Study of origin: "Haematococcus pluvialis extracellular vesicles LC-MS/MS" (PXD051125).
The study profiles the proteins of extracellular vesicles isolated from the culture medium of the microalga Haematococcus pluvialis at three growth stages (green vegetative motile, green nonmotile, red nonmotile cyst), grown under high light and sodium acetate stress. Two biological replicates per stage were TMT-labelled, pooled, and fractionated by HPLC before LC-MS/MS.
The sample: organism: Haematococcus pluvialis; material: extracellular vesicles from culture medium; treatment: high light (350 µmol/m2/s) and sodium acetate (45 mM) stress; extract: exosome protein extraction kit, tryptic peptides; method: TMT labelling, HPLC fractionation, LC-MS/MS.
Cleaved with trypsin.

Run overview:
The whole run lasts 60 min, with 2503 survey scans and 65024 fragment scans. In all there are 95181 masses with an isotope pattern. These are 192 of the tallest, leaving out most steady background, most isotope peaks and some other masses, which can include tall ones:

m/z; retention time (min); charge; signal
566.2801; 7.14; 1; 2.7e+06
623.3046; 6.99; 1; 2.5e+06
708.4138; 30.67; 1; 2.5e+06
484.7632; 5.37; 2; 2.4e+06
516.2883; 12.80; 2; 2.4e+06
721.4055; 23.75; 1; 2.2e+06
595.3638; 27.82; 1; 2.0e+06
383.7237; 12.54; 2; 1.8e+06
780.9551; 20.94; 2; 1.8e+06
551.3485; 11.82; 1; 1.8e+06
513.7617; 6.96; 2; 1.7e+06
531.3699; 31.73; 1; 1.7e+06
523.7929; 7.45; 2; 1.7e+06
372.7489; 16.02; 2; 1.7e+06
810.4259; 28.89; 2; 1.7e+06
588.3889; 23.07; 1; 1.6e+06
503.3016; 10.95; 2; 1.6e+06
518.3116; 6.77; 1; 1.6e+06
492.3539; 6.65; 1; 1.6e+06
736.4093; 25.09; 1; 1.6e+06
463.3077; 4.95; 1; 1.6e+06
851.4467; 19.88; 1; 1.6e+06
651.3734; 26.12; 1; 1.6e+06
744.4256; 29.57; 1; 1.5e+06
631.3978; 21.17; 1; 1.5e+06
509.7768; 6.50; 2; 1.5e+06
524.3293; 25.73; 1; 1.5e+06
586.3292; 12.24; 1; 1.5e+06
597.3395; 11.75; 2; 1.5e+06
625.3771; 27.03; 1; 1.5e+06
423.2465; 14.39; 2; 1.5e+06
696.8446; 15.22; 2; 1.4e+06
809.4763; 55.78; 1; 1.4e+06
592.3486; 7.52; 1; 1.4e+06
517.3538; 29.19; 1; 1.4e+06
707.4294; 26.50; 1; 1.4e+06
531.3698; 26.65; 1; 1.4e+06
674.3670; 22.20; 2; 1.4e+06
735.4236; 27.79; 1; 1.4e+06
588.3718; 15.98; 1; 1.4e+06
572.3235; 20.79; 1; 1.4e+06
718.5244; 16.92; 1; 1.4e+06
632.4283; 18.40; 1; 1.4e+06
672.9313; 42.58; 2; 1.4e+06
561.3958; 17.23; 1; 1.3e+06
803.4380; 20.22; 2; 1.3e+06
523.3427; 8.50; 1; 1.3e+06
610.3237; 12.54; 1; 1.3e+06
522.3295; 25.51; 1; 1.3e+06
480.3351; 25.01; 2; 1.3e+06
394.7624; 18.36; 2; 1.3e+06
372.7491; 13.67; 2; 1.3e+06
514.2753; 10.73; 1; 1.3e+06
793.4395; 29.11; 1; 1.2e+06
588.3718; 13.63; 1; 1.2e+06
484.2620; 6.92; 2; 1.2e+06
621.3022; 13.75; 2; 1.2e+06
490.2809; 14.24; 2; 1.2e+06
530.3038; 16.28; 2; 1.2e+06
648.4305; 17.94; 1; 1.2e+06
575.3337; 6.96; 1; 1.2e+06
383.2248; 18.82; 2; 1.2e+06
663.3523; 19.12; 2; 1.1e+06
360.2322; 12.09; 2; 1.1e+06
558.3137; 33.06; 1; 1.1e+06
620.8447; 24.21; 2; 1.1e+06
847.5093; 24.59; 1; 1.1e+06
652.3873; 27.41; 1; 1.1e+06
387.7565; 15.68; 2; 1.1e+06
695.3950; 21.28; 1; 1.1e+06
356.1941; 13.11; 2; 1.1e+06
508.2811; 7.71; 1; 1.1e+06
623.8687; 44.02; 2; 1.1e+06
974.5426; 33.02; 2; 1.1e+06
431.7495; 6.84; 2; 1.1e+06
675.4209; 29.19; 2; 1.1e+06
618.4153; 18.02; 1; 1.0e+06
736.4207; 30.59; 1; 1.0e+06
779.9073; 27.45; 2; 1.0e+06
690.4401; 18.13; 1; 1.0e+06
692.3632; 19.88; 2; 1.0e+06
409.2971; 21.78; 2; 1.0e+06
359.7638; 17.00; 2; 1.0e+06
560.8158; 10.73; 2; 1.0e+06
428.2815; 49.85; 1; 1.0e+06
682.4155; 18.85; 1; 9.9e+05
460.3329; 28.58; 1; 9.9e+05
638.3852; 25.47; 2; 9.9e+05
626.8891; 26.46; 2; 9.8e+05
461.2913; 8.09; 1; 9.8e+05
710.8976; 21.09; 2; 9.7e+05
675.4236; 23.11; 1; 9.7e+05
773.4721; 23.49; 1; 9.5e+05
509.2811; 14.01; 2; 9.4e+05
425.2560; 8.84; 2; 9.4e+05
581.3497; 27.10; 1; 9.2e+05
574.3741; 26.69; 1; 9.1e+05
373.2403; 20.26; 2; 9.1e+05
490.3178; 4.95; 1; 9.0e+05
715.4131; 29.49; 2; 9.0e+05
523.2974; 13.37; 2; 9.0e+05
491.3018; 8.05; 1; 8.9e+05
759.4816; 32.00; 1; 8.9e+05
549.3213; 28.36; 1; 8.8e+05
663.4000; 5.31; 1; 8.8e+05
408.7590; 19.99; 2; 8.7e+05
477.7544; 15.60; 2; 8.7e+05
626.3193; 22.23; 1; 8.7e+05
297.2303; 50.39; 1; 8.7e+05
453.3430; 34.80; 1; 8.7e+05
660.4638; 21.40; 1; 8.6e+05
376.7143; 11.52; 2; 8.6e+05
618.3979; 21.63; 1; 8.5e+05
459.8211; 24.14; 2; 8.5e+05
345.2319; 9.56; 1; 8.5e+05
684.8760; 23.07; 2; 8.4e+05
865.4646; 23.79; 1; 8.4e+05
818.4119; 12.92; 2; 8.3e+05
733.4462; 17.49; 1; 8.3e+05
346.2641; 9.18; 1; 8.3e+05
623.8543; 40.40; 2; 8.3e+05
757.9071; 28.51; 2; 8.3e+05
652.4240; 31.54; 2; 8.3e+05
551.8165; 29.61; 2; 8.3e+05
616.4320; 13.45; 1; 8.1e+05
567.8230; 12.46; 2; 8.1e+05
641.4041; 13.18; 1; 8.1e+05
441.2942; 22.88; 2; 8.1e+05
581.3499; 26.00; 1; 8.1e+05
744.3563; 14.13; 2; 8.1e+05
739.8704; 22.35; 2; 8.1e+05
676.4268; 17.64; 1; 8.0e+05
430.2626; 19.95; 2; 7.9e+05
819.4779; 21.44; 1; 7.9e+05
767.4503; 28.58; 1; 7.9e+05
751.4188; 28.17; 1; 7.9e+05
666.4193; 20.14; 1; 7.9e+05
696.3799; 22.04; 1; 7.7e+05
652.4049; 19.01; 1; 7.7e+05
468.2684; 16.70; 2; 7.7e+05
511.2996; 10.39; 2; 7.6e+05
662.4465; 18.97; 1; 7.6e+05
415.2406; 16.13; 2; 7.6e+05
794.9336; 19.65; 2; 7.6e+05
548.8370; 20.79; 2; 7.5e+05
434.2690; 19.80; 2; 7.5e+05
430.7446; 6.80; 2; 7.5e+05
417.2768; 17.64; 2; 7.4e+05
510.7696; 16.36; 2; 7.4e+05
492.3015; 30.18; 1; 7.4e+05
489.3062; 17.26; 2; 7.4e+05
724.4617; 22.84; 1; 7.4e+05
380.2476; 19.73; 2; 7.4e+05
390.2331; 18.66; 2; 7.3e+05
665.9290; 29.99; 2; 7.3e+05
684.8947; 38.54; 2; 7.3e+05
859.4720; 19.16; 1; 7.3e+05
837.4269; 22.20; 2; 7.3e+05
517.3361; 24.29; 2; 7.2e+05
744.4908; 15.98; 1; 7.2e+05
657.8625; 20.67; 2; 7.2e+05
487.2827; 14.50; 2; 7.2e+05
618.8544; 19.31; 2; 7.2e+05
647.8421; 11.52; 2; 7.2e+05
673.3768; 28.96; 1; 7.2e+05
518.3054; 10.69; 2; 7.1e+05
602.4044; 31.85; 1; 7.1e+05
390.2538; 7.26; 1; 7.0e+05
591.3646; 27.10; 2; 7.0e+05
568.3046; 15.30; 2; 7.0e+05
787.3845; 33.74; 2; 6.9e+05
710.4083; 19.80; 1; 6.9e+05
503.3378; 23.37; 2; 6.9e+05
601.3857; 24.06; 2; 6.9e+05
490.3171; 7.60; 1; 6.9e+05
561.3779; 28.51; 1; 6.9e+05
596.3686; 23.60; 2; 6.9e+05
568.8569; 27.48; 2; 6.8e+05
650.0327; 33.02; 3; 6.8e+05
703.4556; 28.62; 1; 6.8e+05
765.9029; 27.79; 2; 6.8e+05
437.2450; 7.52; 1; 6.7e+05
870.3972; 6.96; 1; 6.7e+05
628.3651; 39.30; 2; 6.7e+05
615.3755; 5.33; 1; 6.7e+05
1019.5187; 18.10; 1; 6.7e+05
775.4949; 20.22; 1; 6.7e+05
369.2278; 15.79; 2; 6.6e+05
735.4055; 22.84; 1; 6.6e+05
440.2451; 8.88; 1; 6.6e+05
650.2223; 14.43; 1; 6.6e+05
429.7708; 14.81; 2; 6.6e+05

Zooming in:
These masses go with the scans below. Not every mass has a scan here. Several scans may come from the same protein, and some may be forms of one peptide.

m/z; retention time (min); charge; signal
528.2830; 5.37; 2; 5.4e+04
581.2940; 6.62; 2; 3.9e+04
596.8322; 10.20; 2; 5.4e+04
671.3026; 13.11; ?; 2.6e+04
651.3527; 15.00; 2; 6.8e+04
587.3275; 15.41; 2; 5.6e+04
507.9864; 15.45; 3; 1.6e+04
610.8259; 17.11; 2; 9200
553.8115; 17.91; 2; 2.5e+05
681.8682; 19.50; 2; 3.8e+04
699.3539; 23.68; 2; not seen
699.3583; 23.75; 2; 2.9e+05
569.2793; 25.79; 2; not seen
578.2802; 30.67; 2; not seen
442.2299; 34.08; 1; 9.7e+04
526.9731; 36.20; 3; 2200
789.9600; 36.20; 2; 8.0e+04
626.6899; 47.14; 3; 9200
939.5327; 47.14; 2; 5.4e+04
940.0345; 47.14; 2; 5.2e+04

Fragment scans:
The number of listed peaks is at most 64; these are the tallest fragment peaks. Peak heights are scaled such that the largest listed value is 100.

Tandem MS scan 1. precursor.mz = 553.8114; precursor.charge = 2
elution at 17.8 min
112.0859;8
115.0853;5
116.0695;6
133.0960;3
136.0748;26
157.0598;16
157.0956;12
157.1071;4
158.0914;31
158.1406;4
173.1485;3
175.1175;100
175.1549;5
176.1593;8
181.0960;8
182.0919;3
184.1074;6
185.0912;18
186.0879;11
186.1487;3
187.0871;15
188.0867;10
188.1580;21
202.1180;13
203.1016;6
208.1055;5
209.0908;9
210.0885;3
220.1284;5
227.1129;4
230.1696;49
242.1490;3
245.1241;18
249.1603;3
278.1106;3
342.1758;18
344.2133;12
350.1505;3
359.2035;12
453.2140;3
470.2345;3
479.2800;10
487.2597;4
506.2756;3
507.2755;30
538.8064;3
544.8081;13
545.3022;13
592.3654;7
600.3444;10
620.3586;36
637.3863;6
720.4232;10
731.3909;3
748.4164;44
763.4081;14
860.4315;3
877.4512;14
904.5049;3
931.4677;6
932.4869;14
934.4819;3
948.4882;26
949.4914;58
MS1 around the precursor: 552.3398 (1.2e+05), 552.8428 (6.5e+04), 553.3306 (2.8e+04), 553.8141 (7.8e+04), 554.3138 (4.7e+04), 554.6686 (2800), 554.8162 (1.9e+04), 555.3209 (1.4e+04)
Fragment ions:
175.12 → y1 +R
359.20 → y3 +PS
487.26 → y4 +Q
600.34 → y5 +L
763.41 → y6 +Y
344.21 → b1 +(tmt)-N
507.28 → b2 +Y
620.36 → b3 +L
748.42 → b4 +Q
157.11 → y1-H2O
158.09 → y1-NH3
245.12 → y2-NH3
342.18 → y3-NH3
470.23 → y4-NH3
731.39 → b4-NH3
479.28 → a2
592.37 → a3
720.42 → a4
544.81 → prec-H2O 2+
545.30 → prec-NH3 2+
157.10 → internal-PS-CO
185.09 → internal-PS
242.15 → internal-LQ
112.09 → Imm-R-NH3
136.07 → Imm-Y
230.17 → tag ion
Candidate: (tmt)-NYLQPSR
How sure: likely, 65%

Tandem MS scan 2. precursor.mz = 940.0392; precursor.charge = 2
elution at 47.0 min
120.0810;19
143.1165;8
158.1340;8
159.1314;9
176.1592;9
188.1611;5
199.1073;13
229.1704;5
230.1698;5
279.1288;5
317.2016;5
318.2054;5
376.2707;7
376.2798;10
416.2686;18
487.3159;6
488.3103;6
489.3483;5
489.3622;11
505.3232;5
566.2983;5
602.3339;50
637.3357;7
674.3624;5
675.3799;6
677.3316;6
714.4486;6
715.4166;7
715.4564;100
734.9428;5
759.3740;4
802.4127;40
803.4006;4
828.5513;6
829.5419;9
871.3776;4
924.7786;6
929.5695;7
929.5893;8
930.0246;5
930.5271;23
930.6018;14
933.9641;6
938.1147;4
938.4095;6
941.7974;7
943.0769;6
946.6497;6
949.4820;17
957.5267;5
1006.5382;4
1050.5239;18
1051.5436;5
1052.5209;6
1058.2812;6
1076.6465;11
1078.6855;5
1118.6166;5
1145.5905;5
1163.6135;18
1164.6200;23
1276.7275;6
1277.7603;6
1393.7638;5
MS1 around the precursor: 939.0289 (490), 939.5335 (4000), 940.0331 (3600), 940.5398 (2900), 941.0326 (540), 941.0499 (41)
Fragment ions:
376.28 → y1 +K(tmt)
489.36 → y2 +I
715.46 → y4 +PE
828.55 → y5 +I
929.59 → y6 +T
1076.65 → y7 +F
1276.73 → y9 +AE
317.20 → b1 +(tmt)-S
416.27 → b2 +V
487.32 → b3 +A
602.33 → b4 +D
802.41 → b6 +AE
949.48 → b7 +F
1050.52 → b8 +T
1163.61 → b9 +I
1145.59 → b9-H2O
930.53 → prec-H2O 2+
120.08 → Imm-F
230.17 → tag ion
1164.62 → b9 isotope
Candidate: (tmt)-SVADAEFTIPEIK(tmt) at M+1
How sure: near certain, 99%

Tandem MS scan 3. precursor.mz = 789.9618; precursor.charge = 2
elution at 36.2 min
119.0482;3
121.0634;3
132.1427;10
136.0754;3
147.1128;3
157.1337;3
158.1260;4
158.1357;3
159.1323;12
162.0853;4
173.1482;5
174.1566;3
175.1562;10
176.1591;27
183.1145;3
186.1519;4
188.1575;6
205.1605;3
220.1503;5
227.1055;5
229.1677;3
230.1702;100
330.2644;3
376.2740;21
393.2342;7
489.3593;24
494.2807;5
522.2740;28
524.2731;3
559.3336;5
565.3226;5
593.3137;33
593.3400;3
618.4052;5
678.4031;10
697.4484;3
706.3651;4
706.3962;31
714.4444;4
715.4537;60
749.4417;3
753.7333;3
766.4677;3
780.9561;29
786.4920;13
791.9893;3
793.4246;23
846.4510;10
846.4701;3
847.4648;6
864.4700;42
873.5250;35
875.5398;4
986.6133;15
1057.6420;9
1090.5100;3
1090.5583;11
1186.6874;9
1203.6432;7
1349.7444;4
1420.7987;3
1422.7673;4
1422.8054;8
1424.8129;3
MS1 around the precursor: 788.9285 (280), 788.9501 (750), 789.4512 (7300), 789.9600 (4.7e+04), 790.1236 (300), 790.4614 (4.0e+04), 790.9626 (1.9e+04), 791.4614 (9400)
Fragment ions:
376.27 → y1 +K(tmt)
489.36 → y2 +I
618.41 → y3 +E
715.45 → y4 +P
786.49 → y5 +A
873.53 → y6 +S
986.61 → y7 +L
1057.64 → y8 +A
1186.69 → y9 +E
393.23 → b1 +(tmt)-Y
522.27 → b2 +E
593.31 → b3 +A
706.40 → b4 +L
793.42 → b5 +S
864.47 → b6 +A
1090.56 → b8 +PE
1203.64 → b9 +I
697.45 → y4-H2O
846.45 → b6-H2O
494.28 → a2
565.32 → a3
678.40 → a4
780.96 → prec-H2O 2+
136.08 → Imm-Y
230.17 → tag ion
Candidate: (tmt)-YEALSAPEIK(tmt)
How sure: near certain, 99%

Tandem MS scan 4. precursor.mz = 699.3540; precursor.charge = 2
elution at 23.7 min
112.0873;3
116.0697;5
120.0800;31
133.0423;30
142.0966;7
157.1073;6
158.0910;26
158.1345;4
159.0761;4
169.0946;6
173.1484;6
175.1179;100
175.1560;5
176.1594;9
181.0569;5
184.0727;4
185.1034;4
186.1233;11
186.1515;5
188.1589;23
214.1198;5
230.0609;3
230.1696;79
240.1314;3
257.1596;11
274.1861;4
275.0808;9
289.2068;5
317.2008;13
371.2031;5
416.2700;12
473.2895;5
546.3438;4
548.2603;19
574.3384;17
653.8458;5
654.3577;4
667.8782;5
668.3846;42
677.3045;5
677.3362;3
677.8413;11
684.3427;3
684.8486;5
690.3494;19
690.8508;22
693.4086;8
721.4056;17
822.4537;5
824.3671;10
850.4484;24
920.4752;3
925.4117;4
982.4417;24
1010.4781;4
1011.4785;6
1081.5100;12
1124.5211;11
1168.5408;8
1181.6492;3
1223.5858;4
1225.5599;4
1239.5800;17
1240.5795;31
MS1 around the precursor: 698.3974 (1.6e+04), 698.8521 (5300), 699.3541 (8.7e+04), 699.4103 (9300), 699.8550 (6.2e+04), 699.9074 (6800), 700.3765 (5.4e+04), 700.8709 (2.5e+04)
Fragment ions:
175.12 → y1 +R
274.19 → y2 +V
548.26 → y4 +C(cam)N
677.30 → y5 +E
824.37 → y6 +F
925.41 → y7 +T
982.44 → y8 +G
1081.51 → y9 +V
317.20 → b1 +(tmt)-S
416.27 → b2 +V
473.29 → b3 +G
574.34 → b4 +T
721.41 → b5 +F
850.45 → b6 +E
1010.48 → b7 +C(cam)
1124.52 → b8 +N
1223.59 → b9 +V
157.11 → y1-H2O
158.09 → y1-NH3
257.16 → y2-NH3
371.20 → y3-NH3
289.21 → a1
546.34 → a4
693.41 → a5
822.45 → a6
690.35 → prec-H2O 2+
690.85 → prec-NH3 2+
159.08 → internal-GT
186.12 → internal-NV-CO
214.12 → internal-NV
275.08 → internal-C(cam)N
112.09 → Imm-R-NH3
120.08 → Imm-F
133.04 → Imm-C(cam)
230.17 → tag ion
Candidate: (tmt)-SVGTFEC(cam)NVR
How sure: near certain, 99%

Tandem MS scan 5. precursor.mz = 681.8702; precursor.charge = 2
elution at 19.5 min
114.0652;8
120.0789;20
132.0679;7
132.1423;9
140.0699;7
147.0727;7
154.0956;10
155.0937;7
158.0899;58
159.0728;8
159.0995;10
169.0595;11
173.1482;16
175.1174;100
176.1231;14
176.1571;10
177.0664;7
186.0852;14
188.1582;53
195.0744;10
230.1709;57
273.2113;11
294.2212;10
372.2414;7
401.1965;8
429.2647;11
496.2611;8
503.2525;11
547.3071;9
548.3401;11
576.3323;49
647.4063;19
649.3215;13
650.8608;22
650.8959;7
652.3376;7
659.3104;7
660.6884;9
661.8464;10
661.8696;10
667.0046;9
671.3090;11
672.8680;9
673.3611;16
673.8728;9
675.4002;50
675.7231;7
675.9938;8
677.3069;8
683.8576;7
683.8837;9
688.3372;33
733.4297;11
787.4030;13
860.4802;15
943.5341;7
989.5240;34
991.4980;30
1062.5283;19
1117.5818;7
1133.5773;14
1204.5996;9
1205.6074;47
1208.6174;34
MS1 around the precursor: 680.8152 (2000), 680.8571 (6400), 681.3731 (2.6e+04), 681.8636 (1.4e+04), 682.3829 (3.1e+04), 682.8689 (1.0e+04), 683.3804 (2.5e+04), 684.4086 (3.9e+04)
Fragment ions:
175.12 → y1 +R
503.25 → y4 +EQA
688.34 → y6 +GQ
787.40 → y7 +V
991.50 → y9 +GF
1062.53 → y10 +A
372.24 → b2 +(tmt)-AA
429.26 → b3 +G
576.33 → b4 +F
675.40 → b5 +V
860.48 → b7 +GQ
989.52 → b8 +E
1117.58 → b9 +Q
158.09 → y1-NH3
671.31 → y6-NH3
273.21 → a1
548.34 → a4
647.41 → a5
672.87 → prec-H2O 2+
673.36 → prec-NH3 2+
186.09 → internal-GQ
120.08 → Imm-F
230.17 → tag ion
176.12 → y1 isotope
Candidate: (tmt)-AAGFVGQEQAR
How sure: near certain, 99%

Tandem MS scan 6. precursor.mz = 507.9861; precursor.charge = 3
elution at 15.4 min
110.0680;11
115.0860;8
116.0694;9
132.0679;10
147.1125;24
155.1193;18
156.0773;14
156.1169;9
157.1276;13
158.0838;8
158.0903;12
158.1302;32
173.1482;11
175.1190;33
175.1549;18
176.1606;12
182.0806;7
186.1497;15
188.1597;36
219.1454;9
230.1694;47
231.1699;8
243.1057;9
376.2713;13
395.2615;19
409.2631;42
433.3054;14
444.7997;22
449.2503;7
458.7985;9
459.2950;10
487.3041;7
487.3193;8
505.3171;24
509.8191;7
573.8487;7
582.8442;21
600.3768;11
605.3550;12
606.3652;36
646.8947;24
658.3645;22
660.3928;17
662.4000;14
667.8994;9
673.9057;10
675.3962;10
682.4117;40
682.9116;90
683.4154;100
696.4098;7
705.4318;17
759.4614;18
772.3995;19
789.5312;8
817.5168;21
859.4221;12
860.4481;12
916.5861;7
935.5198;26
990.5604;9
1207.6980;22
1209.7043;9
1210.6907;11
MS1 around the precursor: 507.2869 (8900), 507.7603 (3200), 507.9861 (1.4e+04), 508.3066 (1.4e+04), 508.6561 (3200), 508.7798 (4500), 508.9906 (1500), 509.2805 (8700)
Fragment ions:
376.27 → y1 +K(tmt)
505.32 → y2 +E
606.37 → y3 +T
705.43 → y4 +V
935.52 → y6 +TE
817.52 → b3 +(tmt)-K(tmt)TE
409.26 → b3 2+
916.59 → b4 +V
458.80 → b4 2+
573.85 → b6 2+ +TE
487.30 → y2-H2O
789.53 → a3
230.17 → tag ion
Candidate: (tmt)-K(tmt)TEVTEK(tmt)
How sure: likely, 75%

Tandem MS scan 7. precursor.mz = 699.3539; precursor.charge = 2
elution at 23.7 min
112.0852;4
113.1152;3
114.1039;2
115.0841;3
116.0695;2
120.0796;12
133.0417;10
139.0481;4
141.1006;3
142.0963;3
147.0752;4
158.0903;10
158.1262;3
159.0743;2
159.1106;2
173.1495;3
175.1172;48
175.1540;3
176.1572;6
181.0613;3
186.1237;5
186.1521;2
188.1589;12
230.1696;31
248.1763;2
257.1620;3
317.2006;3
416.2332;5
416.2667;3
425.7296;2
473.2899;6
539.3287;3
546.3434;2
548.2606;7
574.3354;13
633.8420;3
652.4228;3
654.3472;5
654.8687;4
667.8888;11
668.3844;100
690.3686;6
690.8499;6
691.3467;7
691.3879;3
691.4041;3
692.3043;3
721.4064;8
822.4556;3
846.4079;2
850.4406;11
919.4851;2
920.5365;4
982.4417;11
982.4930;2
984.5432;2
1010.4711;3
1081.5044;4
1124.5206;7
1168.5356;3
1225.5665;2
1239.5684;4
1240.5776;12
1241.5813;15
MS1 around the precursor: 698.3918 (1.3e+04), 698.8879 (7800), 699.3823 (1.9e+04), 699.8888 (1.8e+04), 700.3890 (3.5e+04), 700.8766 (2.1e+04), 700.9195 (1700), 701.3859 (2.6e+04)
Same precursor as scan 4 and at about the same time. Shared peaks include that scan's b5, b6, b7, b8, y1, y4, y8 and y9.
Fragment ions:
175.12 → y1 +R
548.26 → y4 +C(cam)NV
982.44 → y8
1081.50 → y9 +V
317.20 → b1 +(tmt)-S
416.27 → b2 +V
473.29 → b3 +G
574.34 → b4 +T
721.41 → b5 +F
850.44 → b6 +E
1010.47 → b7 +C(cam)
1124.52 → b8 +N
158.09 → y1-NH3
257.16 → y2-NH3
546.34 → a4
822.46 → a6
690.85 → prec-NH3 2+
112.09 → Imm-R-NH3
120.08 → Imm-F
133.04 → Imm-C(cam)
230.17 → tag ion
691.35 → prec-NH3 2+ isotope
Candidate: (tmt)-SVGTFEC(cam)NVR
How sure: near certain, 99%

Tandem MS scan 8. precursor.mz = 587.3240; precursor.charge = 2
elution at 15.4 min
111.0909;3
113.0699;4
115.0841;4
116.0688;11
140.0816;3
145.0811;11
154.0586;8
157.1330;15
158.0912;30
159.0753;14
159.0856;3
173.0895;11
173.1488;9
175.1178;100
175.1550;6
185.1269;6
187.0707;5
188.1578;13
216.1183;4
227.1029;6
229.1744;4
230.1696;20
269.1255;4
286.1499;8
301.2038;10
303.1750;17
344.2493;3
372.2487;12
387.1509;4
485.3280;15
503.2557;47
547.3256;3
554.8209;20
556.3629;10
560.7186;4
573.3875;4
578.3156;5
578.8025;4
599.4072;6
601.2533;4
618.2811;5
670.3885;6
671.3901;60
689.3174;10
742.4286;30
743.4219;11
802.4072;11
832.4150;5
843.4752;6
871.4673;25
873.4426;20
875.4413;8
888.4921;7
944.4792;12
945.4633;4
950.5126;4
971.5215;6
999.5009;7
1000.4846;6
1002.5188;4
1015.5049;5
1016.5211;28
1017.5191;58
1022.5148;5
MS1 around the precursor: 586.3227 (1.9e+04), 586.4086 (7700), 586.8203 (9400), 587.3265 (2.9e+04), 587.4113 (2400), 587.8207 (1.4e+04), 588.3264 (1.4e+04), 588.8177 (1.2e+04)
Fragment ions:
175.12 → y1 +R
303.18 → y2 +Q
503.26 → y4 +AE
618.28 → y5 +D
689.32 → y6 +A
802.41 → y7 +I
873.44 → y8 +A
301.20 → b1 +(tmt)-A
372.25 → b2 +A
485.33 → b3 +I
556.36 → b4 +A
671.39 → b5 +D
742.43 → b6 +A
871.47 → b7 +E
158.09 → y1-NH3
286.15 → y2-NH3
601.25 → y5-NH3
344.25 → a2
843.48 → a7
578.32 → prec-H2O 2+
578.80 → prec-NH3 2+
157.13 → internal-AI-CO
159.08 → internal-AD-CO
185.13 → internal-AI
187.07 → internal-AD
387.15 → internal-ADAE
230.17 → tag ion
Candidate: (tmt)-AAIADAEQR
How sure: near certain, 99%

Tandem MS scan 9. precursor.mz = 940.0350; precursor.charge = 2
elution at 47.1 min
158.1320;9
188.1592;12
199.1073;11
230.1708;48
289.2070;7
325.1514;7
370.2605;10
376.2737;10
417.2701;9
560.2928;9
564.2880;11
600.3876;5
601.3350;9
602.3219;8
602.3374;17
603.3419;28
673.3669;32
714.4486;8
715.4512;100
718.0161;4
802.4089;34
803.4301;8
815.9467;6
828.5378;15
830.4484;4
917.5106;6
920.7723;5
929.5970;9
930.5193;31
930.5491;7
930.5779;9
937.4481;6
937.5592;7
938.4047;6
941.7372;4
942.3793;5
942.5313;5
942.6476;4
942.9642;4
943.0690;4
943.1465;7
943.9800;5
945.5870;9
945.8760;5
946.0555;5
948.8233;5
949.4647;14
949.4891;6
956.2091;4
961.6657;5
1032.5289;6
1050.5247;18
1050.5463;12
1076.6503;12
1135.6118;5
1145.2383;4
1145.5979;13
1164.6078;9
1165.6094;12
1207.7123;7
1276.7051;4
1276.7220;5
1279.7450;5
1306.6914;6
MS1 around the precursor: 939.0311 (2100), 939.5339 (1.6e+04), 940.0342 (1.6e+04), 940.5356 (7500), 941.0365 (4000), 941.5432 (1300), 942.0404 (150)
Fragment ions:
376.27 → y1 +K(tmt)
715.45 → y4 +PEI
828.54 → y5 +I
929.60 → y6 +T
1076.65 → y7 +F
603.34 → y8 2+ +E
1276.72 → y9 +A
602.34 → b4
673.37 → b5 +A
802.41 → b6 +E
949.49 → b7 +F
1050.52 → b8 +T
600.39 → y3-H2O
1032.53 → b8-H2O
1145.60 → b9-H2O
289.21 → a1
930.52 → prec-H2O 2+
230.17 → tag ion
Candidate: (tmt)-SVADAEFTIPEIK(tmt) at M+1
How sure: near certain, 99%

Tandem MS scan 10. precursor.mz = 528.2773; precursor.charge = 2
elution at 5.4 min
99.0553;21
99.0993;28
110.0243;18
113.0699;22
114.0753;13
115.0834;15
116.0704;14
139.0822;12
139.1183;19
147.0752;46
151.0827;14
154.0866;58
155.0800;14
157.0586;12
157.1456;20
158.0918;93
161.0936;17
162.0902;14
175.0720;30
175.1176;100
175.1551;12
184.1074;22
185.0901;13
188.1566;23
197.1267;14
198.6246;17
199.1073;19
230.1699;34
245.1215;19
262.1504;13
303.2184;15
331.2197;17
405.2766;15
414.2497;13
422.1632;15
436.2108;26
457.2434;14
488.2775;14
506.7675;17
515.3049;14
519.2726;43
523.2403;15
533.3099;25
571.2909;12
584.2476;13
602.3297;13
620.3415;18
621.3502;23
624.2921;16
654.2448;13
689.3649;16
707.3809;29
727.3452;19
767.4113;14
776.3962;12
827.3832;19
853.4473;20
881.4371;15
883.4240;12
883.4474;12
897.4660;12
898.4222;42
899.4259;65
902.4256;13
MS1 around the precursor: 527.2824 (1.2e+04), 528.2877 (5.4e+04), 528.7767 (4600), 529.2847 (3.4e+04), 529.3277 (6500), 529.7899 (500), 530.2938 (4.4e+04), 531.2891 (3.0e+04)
Fragment ions:
175.12 → y1 +R
262.15 → y2 +S
436.21 → y4 +SS
523.24 → y5 +S
624.29 → y6 +T
331.22 → b1 +(tmt)-T
533.31 → b3 +TT
620.34 → b4 +S
707.38 → b5 +S
881.44 → b7 +SS
158.09 → y1-NH3
245.12 → y2-NH3
414.25 → b2-H2O
515.30 → b3-H2O
602.33 → b4-H2O
689.36 → b5-H2O
776.40 → b6-H2O
303.22 → a1
853.45 → a7
519.27 → prec-H2O 2+
230.17 → tag ion
Candidate: (tmt)-TTTSSSSR
How sure: near certain, 99%

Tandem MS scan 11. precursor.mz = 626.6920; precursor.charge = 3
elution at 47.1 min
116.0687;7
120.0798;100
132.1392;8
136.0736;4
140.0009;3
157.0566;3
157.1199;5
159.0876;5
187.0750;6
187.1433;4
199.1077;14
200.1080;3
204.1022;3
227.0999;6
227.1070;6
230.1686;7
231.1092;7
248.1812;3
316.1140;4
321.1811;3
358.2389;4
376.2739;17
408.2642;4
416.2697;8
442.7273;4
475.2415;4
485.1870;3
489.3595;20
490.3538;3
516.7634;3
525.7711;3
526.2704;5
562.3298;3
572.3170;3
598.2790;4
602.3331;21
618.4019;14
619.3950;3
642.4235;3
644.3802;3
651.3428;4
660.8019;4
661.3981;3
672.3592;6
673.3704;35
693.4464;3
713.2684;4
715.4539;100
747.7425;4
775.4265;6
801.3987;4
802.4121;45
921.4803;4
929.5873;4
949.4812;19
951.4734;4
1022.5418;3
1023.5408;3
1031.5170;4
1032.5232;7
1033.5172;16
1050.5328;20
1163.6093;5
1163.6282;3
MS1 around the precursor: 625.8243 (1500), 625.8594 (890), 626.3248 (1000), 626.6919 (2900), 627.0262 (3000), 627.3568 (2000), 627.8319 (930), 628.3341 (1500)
Fragment ions:
376.27 → y1 +K(tmt)
489.36 → y2 +I
618.40 → y3 +E
715.45 → y4 +P
929.59 → y6 +TI
416.27 → b2 +(tmt)-SV
602.33 → b4 +AD
673.37 → b5 +A
802.41 → b6 +E
949.48 → b7 +F
1050.53 → b8 +T
1163.61 → b9 +I
1032.52 → b8-H2O
921.48 → a7
199.11 → internal-PE-CO
227.10 → internal-PE
316.11 → internal-DAE
120.08 → Imm-F
230.17 → tag ion
Candidate: (tmt)-SVADAEFTIPEIK(tmt)
How sure: near certain, 99%

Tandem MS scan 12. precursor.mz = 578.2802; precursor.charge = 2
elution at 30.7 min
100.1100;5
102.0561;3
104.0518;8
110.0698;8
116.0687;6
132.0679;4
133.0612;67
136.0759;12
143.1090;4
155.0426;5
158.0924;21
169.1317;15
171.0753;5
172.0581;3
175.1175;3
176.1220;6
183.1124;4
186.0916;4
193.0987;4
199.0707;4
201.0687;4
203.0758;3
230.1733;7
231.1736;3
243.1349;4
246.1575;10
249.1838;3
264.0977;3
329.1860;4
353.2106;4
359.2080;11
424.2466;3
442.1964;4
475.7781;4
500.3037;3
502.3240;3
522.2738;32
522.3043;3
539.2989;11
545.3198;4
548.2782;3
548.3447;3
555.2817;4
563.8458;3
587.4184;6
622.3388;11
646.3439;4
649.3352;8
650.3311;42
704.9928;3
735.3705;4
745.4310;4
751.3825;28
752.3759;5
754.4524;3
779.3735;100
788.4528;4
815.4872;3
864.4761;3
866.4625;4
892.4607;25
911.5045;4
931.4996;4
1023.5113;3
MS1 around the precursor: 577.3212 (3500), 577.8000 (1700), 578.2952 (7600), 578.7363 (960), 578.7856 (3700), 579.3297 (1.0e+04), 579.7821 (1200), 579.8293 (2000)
Fragment ions:
133.06 → y1 +N
264.10 → y2 +M
359.21 → b1 +(tmt)-E
522.27 → b2 +Y
650.33 → b3 +Q
779.37 → b4 +E
892.46 → b5 +L
1023.51 → b6 +M
622.34 → a3
751.38 → a4
243.13 → internal-EL
102.06 → Imm-E
104.05 → Imm-M
136.08 → Imm-Y
Candidate: (tmt)-EYQELMN
How sure: very likely, 90%

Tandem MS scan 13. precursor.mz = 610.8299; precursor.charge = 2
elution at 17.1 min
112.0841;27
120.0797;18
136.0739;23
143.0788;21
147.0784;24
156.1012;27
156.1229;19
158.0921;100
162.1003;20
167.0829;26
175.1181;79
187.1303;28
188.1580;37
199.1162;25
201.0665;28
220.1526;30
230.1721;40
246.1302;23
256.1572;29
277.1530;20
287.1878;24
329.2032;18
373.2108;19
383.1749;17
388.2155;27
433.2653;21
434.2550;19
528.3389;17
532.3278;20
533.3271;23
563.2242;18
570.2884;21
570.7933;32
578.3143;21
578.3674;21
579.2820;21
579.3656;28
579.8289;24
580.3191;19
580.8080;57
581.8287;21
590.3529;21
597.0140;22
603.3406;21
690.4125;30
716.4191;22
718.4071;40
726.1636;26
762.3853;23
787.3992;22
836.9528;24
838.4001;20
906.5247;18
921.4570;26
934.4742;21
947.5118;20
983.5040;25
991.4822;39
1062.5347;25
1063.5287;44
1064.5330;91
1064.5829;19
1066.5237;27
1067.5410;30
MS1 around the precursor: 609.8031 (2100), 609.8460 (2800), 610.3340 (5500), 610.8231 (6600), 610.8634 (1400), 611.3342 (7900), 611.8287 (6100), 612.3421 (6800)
Relative to scan 5, this peptide measures about 142.08 Da lighter. Recurring here: scan 5's y1 and y7. Shifted by that mass: scan 5's b3 to 287.19 (b1 here), b4 to 434.26 (b2 here), b5 to 533.33 (b3 here), b7 to 718.41 (b5 here).
Fragment ions:
175.12 → y1 +R
787.40 → y7
934.47 → y8 +F
287.19 → b1 +(tmt)-G
434.26 → b2 +F
533.33 → b3 +V
590.35 → b4 +G
718.41 → b5 +Q
158.09 → y1-NH3
690.41 → a5
120.08 → Imm-F
Candidate: (tmt)-GFVGQEQAR
How sure: near certain, 99%

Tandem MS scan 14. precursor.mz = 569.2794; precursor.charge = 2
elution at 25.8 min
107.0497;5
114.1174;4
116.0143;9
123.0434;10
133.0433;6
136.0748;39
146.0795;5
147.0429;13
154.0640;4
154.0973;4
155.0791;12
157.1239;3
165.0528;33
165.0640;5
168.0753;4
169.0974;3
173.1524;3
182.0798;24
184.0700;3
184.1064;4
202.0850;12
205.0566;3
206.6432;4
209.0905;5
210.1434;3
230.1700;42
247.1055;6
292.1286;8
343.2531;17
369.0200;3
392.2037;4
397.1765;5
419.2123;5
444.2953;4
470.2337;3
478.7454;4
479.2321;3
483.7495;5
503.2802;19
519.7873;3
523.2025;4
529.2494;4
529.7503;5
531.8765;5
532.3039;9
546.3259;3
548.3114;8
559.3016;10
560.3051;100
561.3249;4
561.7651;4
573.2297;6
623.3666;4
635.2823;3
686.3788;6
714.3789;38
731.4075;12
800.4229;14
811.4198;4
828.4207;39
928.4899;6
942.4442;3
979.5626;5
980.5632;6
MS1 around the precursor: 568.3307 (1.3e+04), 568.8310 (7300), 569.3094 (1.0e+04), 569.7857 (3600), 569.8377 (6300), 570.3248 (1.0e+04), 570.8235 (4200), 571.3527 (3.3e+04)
Fragment ions:
182.08 → y1 +Y
635.28 → y6
343.25 → b1 +(tmt)-I
503.28 → b2 +C(cam)
560.31 → b3 +G
714.38 → b5 +PG
828.42 → b6 +N
292.13 → y2-H2O
532.30 → a3
686.38 → a5
800.42 → a6
155.08 → internal-GP
133.04 → Imm-C(cam)
136.07 → Imm-Y
230.17 → tag ion
Candidate: (tmt)-IC(cam)GPGNQY
How sure: near certain, 98%

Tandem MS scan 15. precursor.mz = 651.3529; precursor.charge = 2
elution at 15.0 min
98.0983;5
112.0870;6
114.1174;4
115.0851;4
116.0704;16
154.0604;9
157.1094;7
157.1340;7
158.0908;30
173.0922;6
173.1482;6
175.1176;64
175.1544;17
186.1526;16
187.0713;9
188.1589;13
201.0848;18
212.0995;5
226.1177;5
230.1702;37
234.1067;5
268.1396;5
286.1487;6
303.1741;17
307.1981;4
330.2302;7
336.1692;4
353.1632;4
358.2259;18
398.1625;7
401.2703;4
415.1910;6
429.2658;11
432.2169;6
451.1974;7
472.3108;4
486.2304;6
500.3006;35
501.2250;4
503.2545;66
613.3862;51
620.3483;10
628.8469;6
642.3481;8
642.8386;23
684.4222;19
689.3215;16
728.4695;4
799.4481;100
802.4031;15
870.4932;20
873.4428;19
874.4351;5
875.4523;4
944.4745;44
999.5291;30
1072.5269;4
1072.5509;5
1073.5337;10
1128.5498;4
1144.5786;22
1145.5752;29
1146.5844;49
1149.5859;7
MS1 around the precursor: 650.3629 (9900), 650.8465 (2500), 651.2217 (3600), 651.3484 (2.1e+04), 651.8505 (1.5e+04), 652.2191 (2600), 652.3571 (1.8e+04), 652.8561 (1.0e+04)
Relative to scan 8, the neutral mass is about 128.06 Da heavier. Recurring here: that scan's y1, y2, y4, y6, y7 and y8. Shifted by that mass: scan 8's b1 to 429.27 (b2 here), b2 to 500.30 (b3 here), b3 to 613.39 (b4 here), b4 to 684.42 (b5 here), b5 to 799.45 (b6 here).
Fragment ions:
175.12 → y1 +R
303.17 → y2 +Q
432.22 → y3 +E
503.25 → y4 +A
689.32 → y6 +AD
802.40 → y7 +I
873.44 → y8 +A
944.47 → y9 +A
358.23 → b1 +(tmt)-Q
429.27 → b2 +A
500.30 → b3 +A
613.39 → b4 +I
684.42 → b5 +A
799.45 → b6 +D
870.49 → b7 +A
999.53 → b8 +E
157.11 → y1-H2O
158.09 → y1-NH3
286.15 → y2-NH3
415.19 → y3-NH3
486.23 → y4-NH3
330.23 → a1
401.27 → a2
472.31 → a3
642.35 → prec-H2O 2+
642.84 → prec-NH3 2+
173.09 → internal-AE-CO
187.07 → internal-AD
201.08 → internal-AE
112.09 → Imm-R-NH3
230.17 → tag ion
Candidate: (tmt)-QAAIADAEQR
How sure: near certain, 99%

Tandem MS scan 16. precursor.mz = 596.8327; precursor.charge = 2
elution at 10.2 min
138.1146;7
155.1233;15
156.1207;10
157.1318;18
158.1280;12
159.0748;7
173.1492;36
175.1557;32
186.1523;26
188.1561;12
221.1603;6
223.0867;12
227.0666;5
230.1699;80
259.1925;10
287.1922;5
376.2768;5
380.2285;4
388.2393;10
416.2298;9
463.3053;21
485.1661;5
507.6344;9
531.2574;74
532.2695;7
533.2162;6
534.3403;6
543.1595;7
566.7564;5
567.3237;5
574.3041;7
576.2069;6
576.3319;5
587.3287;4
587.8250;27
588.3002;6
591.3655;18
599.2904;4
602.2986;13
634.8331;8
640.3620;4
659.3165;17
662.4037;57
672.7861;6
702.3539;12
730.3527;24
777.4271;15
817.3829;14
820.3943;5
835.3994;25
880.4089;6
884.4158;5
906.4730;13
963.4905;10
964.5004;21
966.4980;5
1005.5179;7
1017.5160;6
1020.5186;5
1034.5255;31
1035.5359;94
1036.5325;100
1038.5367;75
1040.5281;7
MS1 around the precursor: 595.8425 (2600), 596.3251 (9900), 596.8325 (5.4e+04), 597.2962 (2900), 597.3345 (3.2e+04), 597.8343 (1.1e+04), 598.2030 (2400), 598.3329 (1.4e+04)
Fragment ions:
376.28 → y1 +K(tmt)
463.31 → y2 +S
591.37 → y3 +Q
662.40 → y4 +A
906.47 → y6 +DE
287.19 → b1 +(tmt)-G
531.26 → b3 +DE
602.30 → b4 +A
730.35 → b5 +Q
817.38 → b6 +S
259.19 → a1
574.30 → a4
587.83 → prec-H2O 2+
230.17 → tag ion
Candidate: (tmt)-GDEAQSK(tmt)
How sure: very likely, 90%
Other possibilities: (tmt)-GEDAQSK(tmt) (long shot, 5%)
Two adjacent residues could be the other way round.

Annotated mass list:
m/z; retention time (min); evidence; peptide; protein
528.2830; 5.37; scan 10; (tmt)-TTTSSSSR; KRT6A of Homo sapiens (or a close relative), a contaminant
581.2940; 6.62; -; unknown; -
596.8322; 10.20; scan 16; (tmt)-GDEAQSK(tmt); Actin (A0A6A0AB97)
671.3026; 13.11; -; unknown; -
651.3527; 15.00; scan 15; (tmt)-QAAIADAEQR; KRT6A of Homo sapiens (or a close relative), a contaminant
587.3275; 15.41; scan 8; (tmt)-AAIADAEQR; KRT6A of Homo sapiens (or a close relative), a contaminant
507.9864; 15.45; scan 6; (tmt)-K(tmt)TEVTEK(tmt) (uncertain); RuvB-like helicase (A0A699YK38), if the peptide is right
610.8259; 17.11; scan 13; (tmt)-GFVGQEQAR; RuvB-like helicase (A0A699YK38)
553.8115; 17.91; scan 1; (tmt)-NYLQPSR (uncertain); Large ribosomal subunit protein bL9c (A0A699YN27), if the peptide is right
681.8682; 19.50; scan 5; (tmt)-AAGFVGQEQAR; RuvB-like helicase (A0A699YK38)
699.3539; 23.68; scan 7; (tmt)-SVGTFEC(cam)NVR; Large ribosomal subunit protein bL9c (A0A699YN27)
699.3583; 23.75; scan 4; (tmt)-SVGTFEC(cam)NVR; Large ribosomal subunit protein bL9c (A0A699YN27)
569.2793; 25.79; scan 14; (tmt)-IC(cam)GPGNQY; histidinol dehydrogenase (A0A699YQN4)
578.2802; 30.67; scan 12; (tmt)-EYQELMN; KRT6A of Homo sapiens (or a close relative), a contaminant
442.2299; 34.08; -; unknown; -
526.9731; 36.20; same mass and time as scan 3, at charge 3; (tmt)-YEALSAPEIK(tmt); histidinol dehydrogenase (A0A699YQN4)
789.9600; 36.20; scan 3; (tmt)-YEALSAPEIK(tmt); histidinol dehydrogenase (A0A699YQN4)
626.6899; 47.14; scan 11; (tmt)-SVADAEFTIPEIK(tmt); Large ribosomal subunit protein bL9c (A0A699YN27)
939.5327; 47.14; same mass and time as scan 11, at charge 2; (tmt)-SVADAEFTIPEIK(tmt); Large ribosomal subunit protein bL9c (A0A699YN27)
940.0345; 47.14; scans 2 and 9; (tmt)-SVADAEFTIPEIK(tmt) at M+1; Large ribosomal subunit protein bL9c (A0A699YN27)

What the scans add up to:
- Scans 2, 4, 7, 9 and 11: 2 peptides of Large ribosomal subunit protein bL9c (HaLaN_07021, A0A699YN27, Haematococcus lacustris). These scans cover residues 191-213 of its 274 residues. Scan 1 may belong here too.
- Scans 3 and 14: 2 peptides of histidinol dehydrogenase (HaLaN_04319, A0A699YQN4, Haematococcus lacustris). These scans cover residues 16-25 and 187-194 of its 372 residues.
- Scans 5 and 13: 2 peptides of RuvB-like helicase (HaLaN_04814, A0A699YK38, Haematococcus lacustris). These scans cover residues 2-12 of its 379 residues. Scan 6 may belong here too.
- Scans 8, 10, 12 and 15: 4 peptides of Keratin, type II cytoskeletal 6A (KRT6A, P02538, Homo sapiens), a common contaminant. These scans cover residues 406-415, 447-453 and 552-559 of its 564 residues.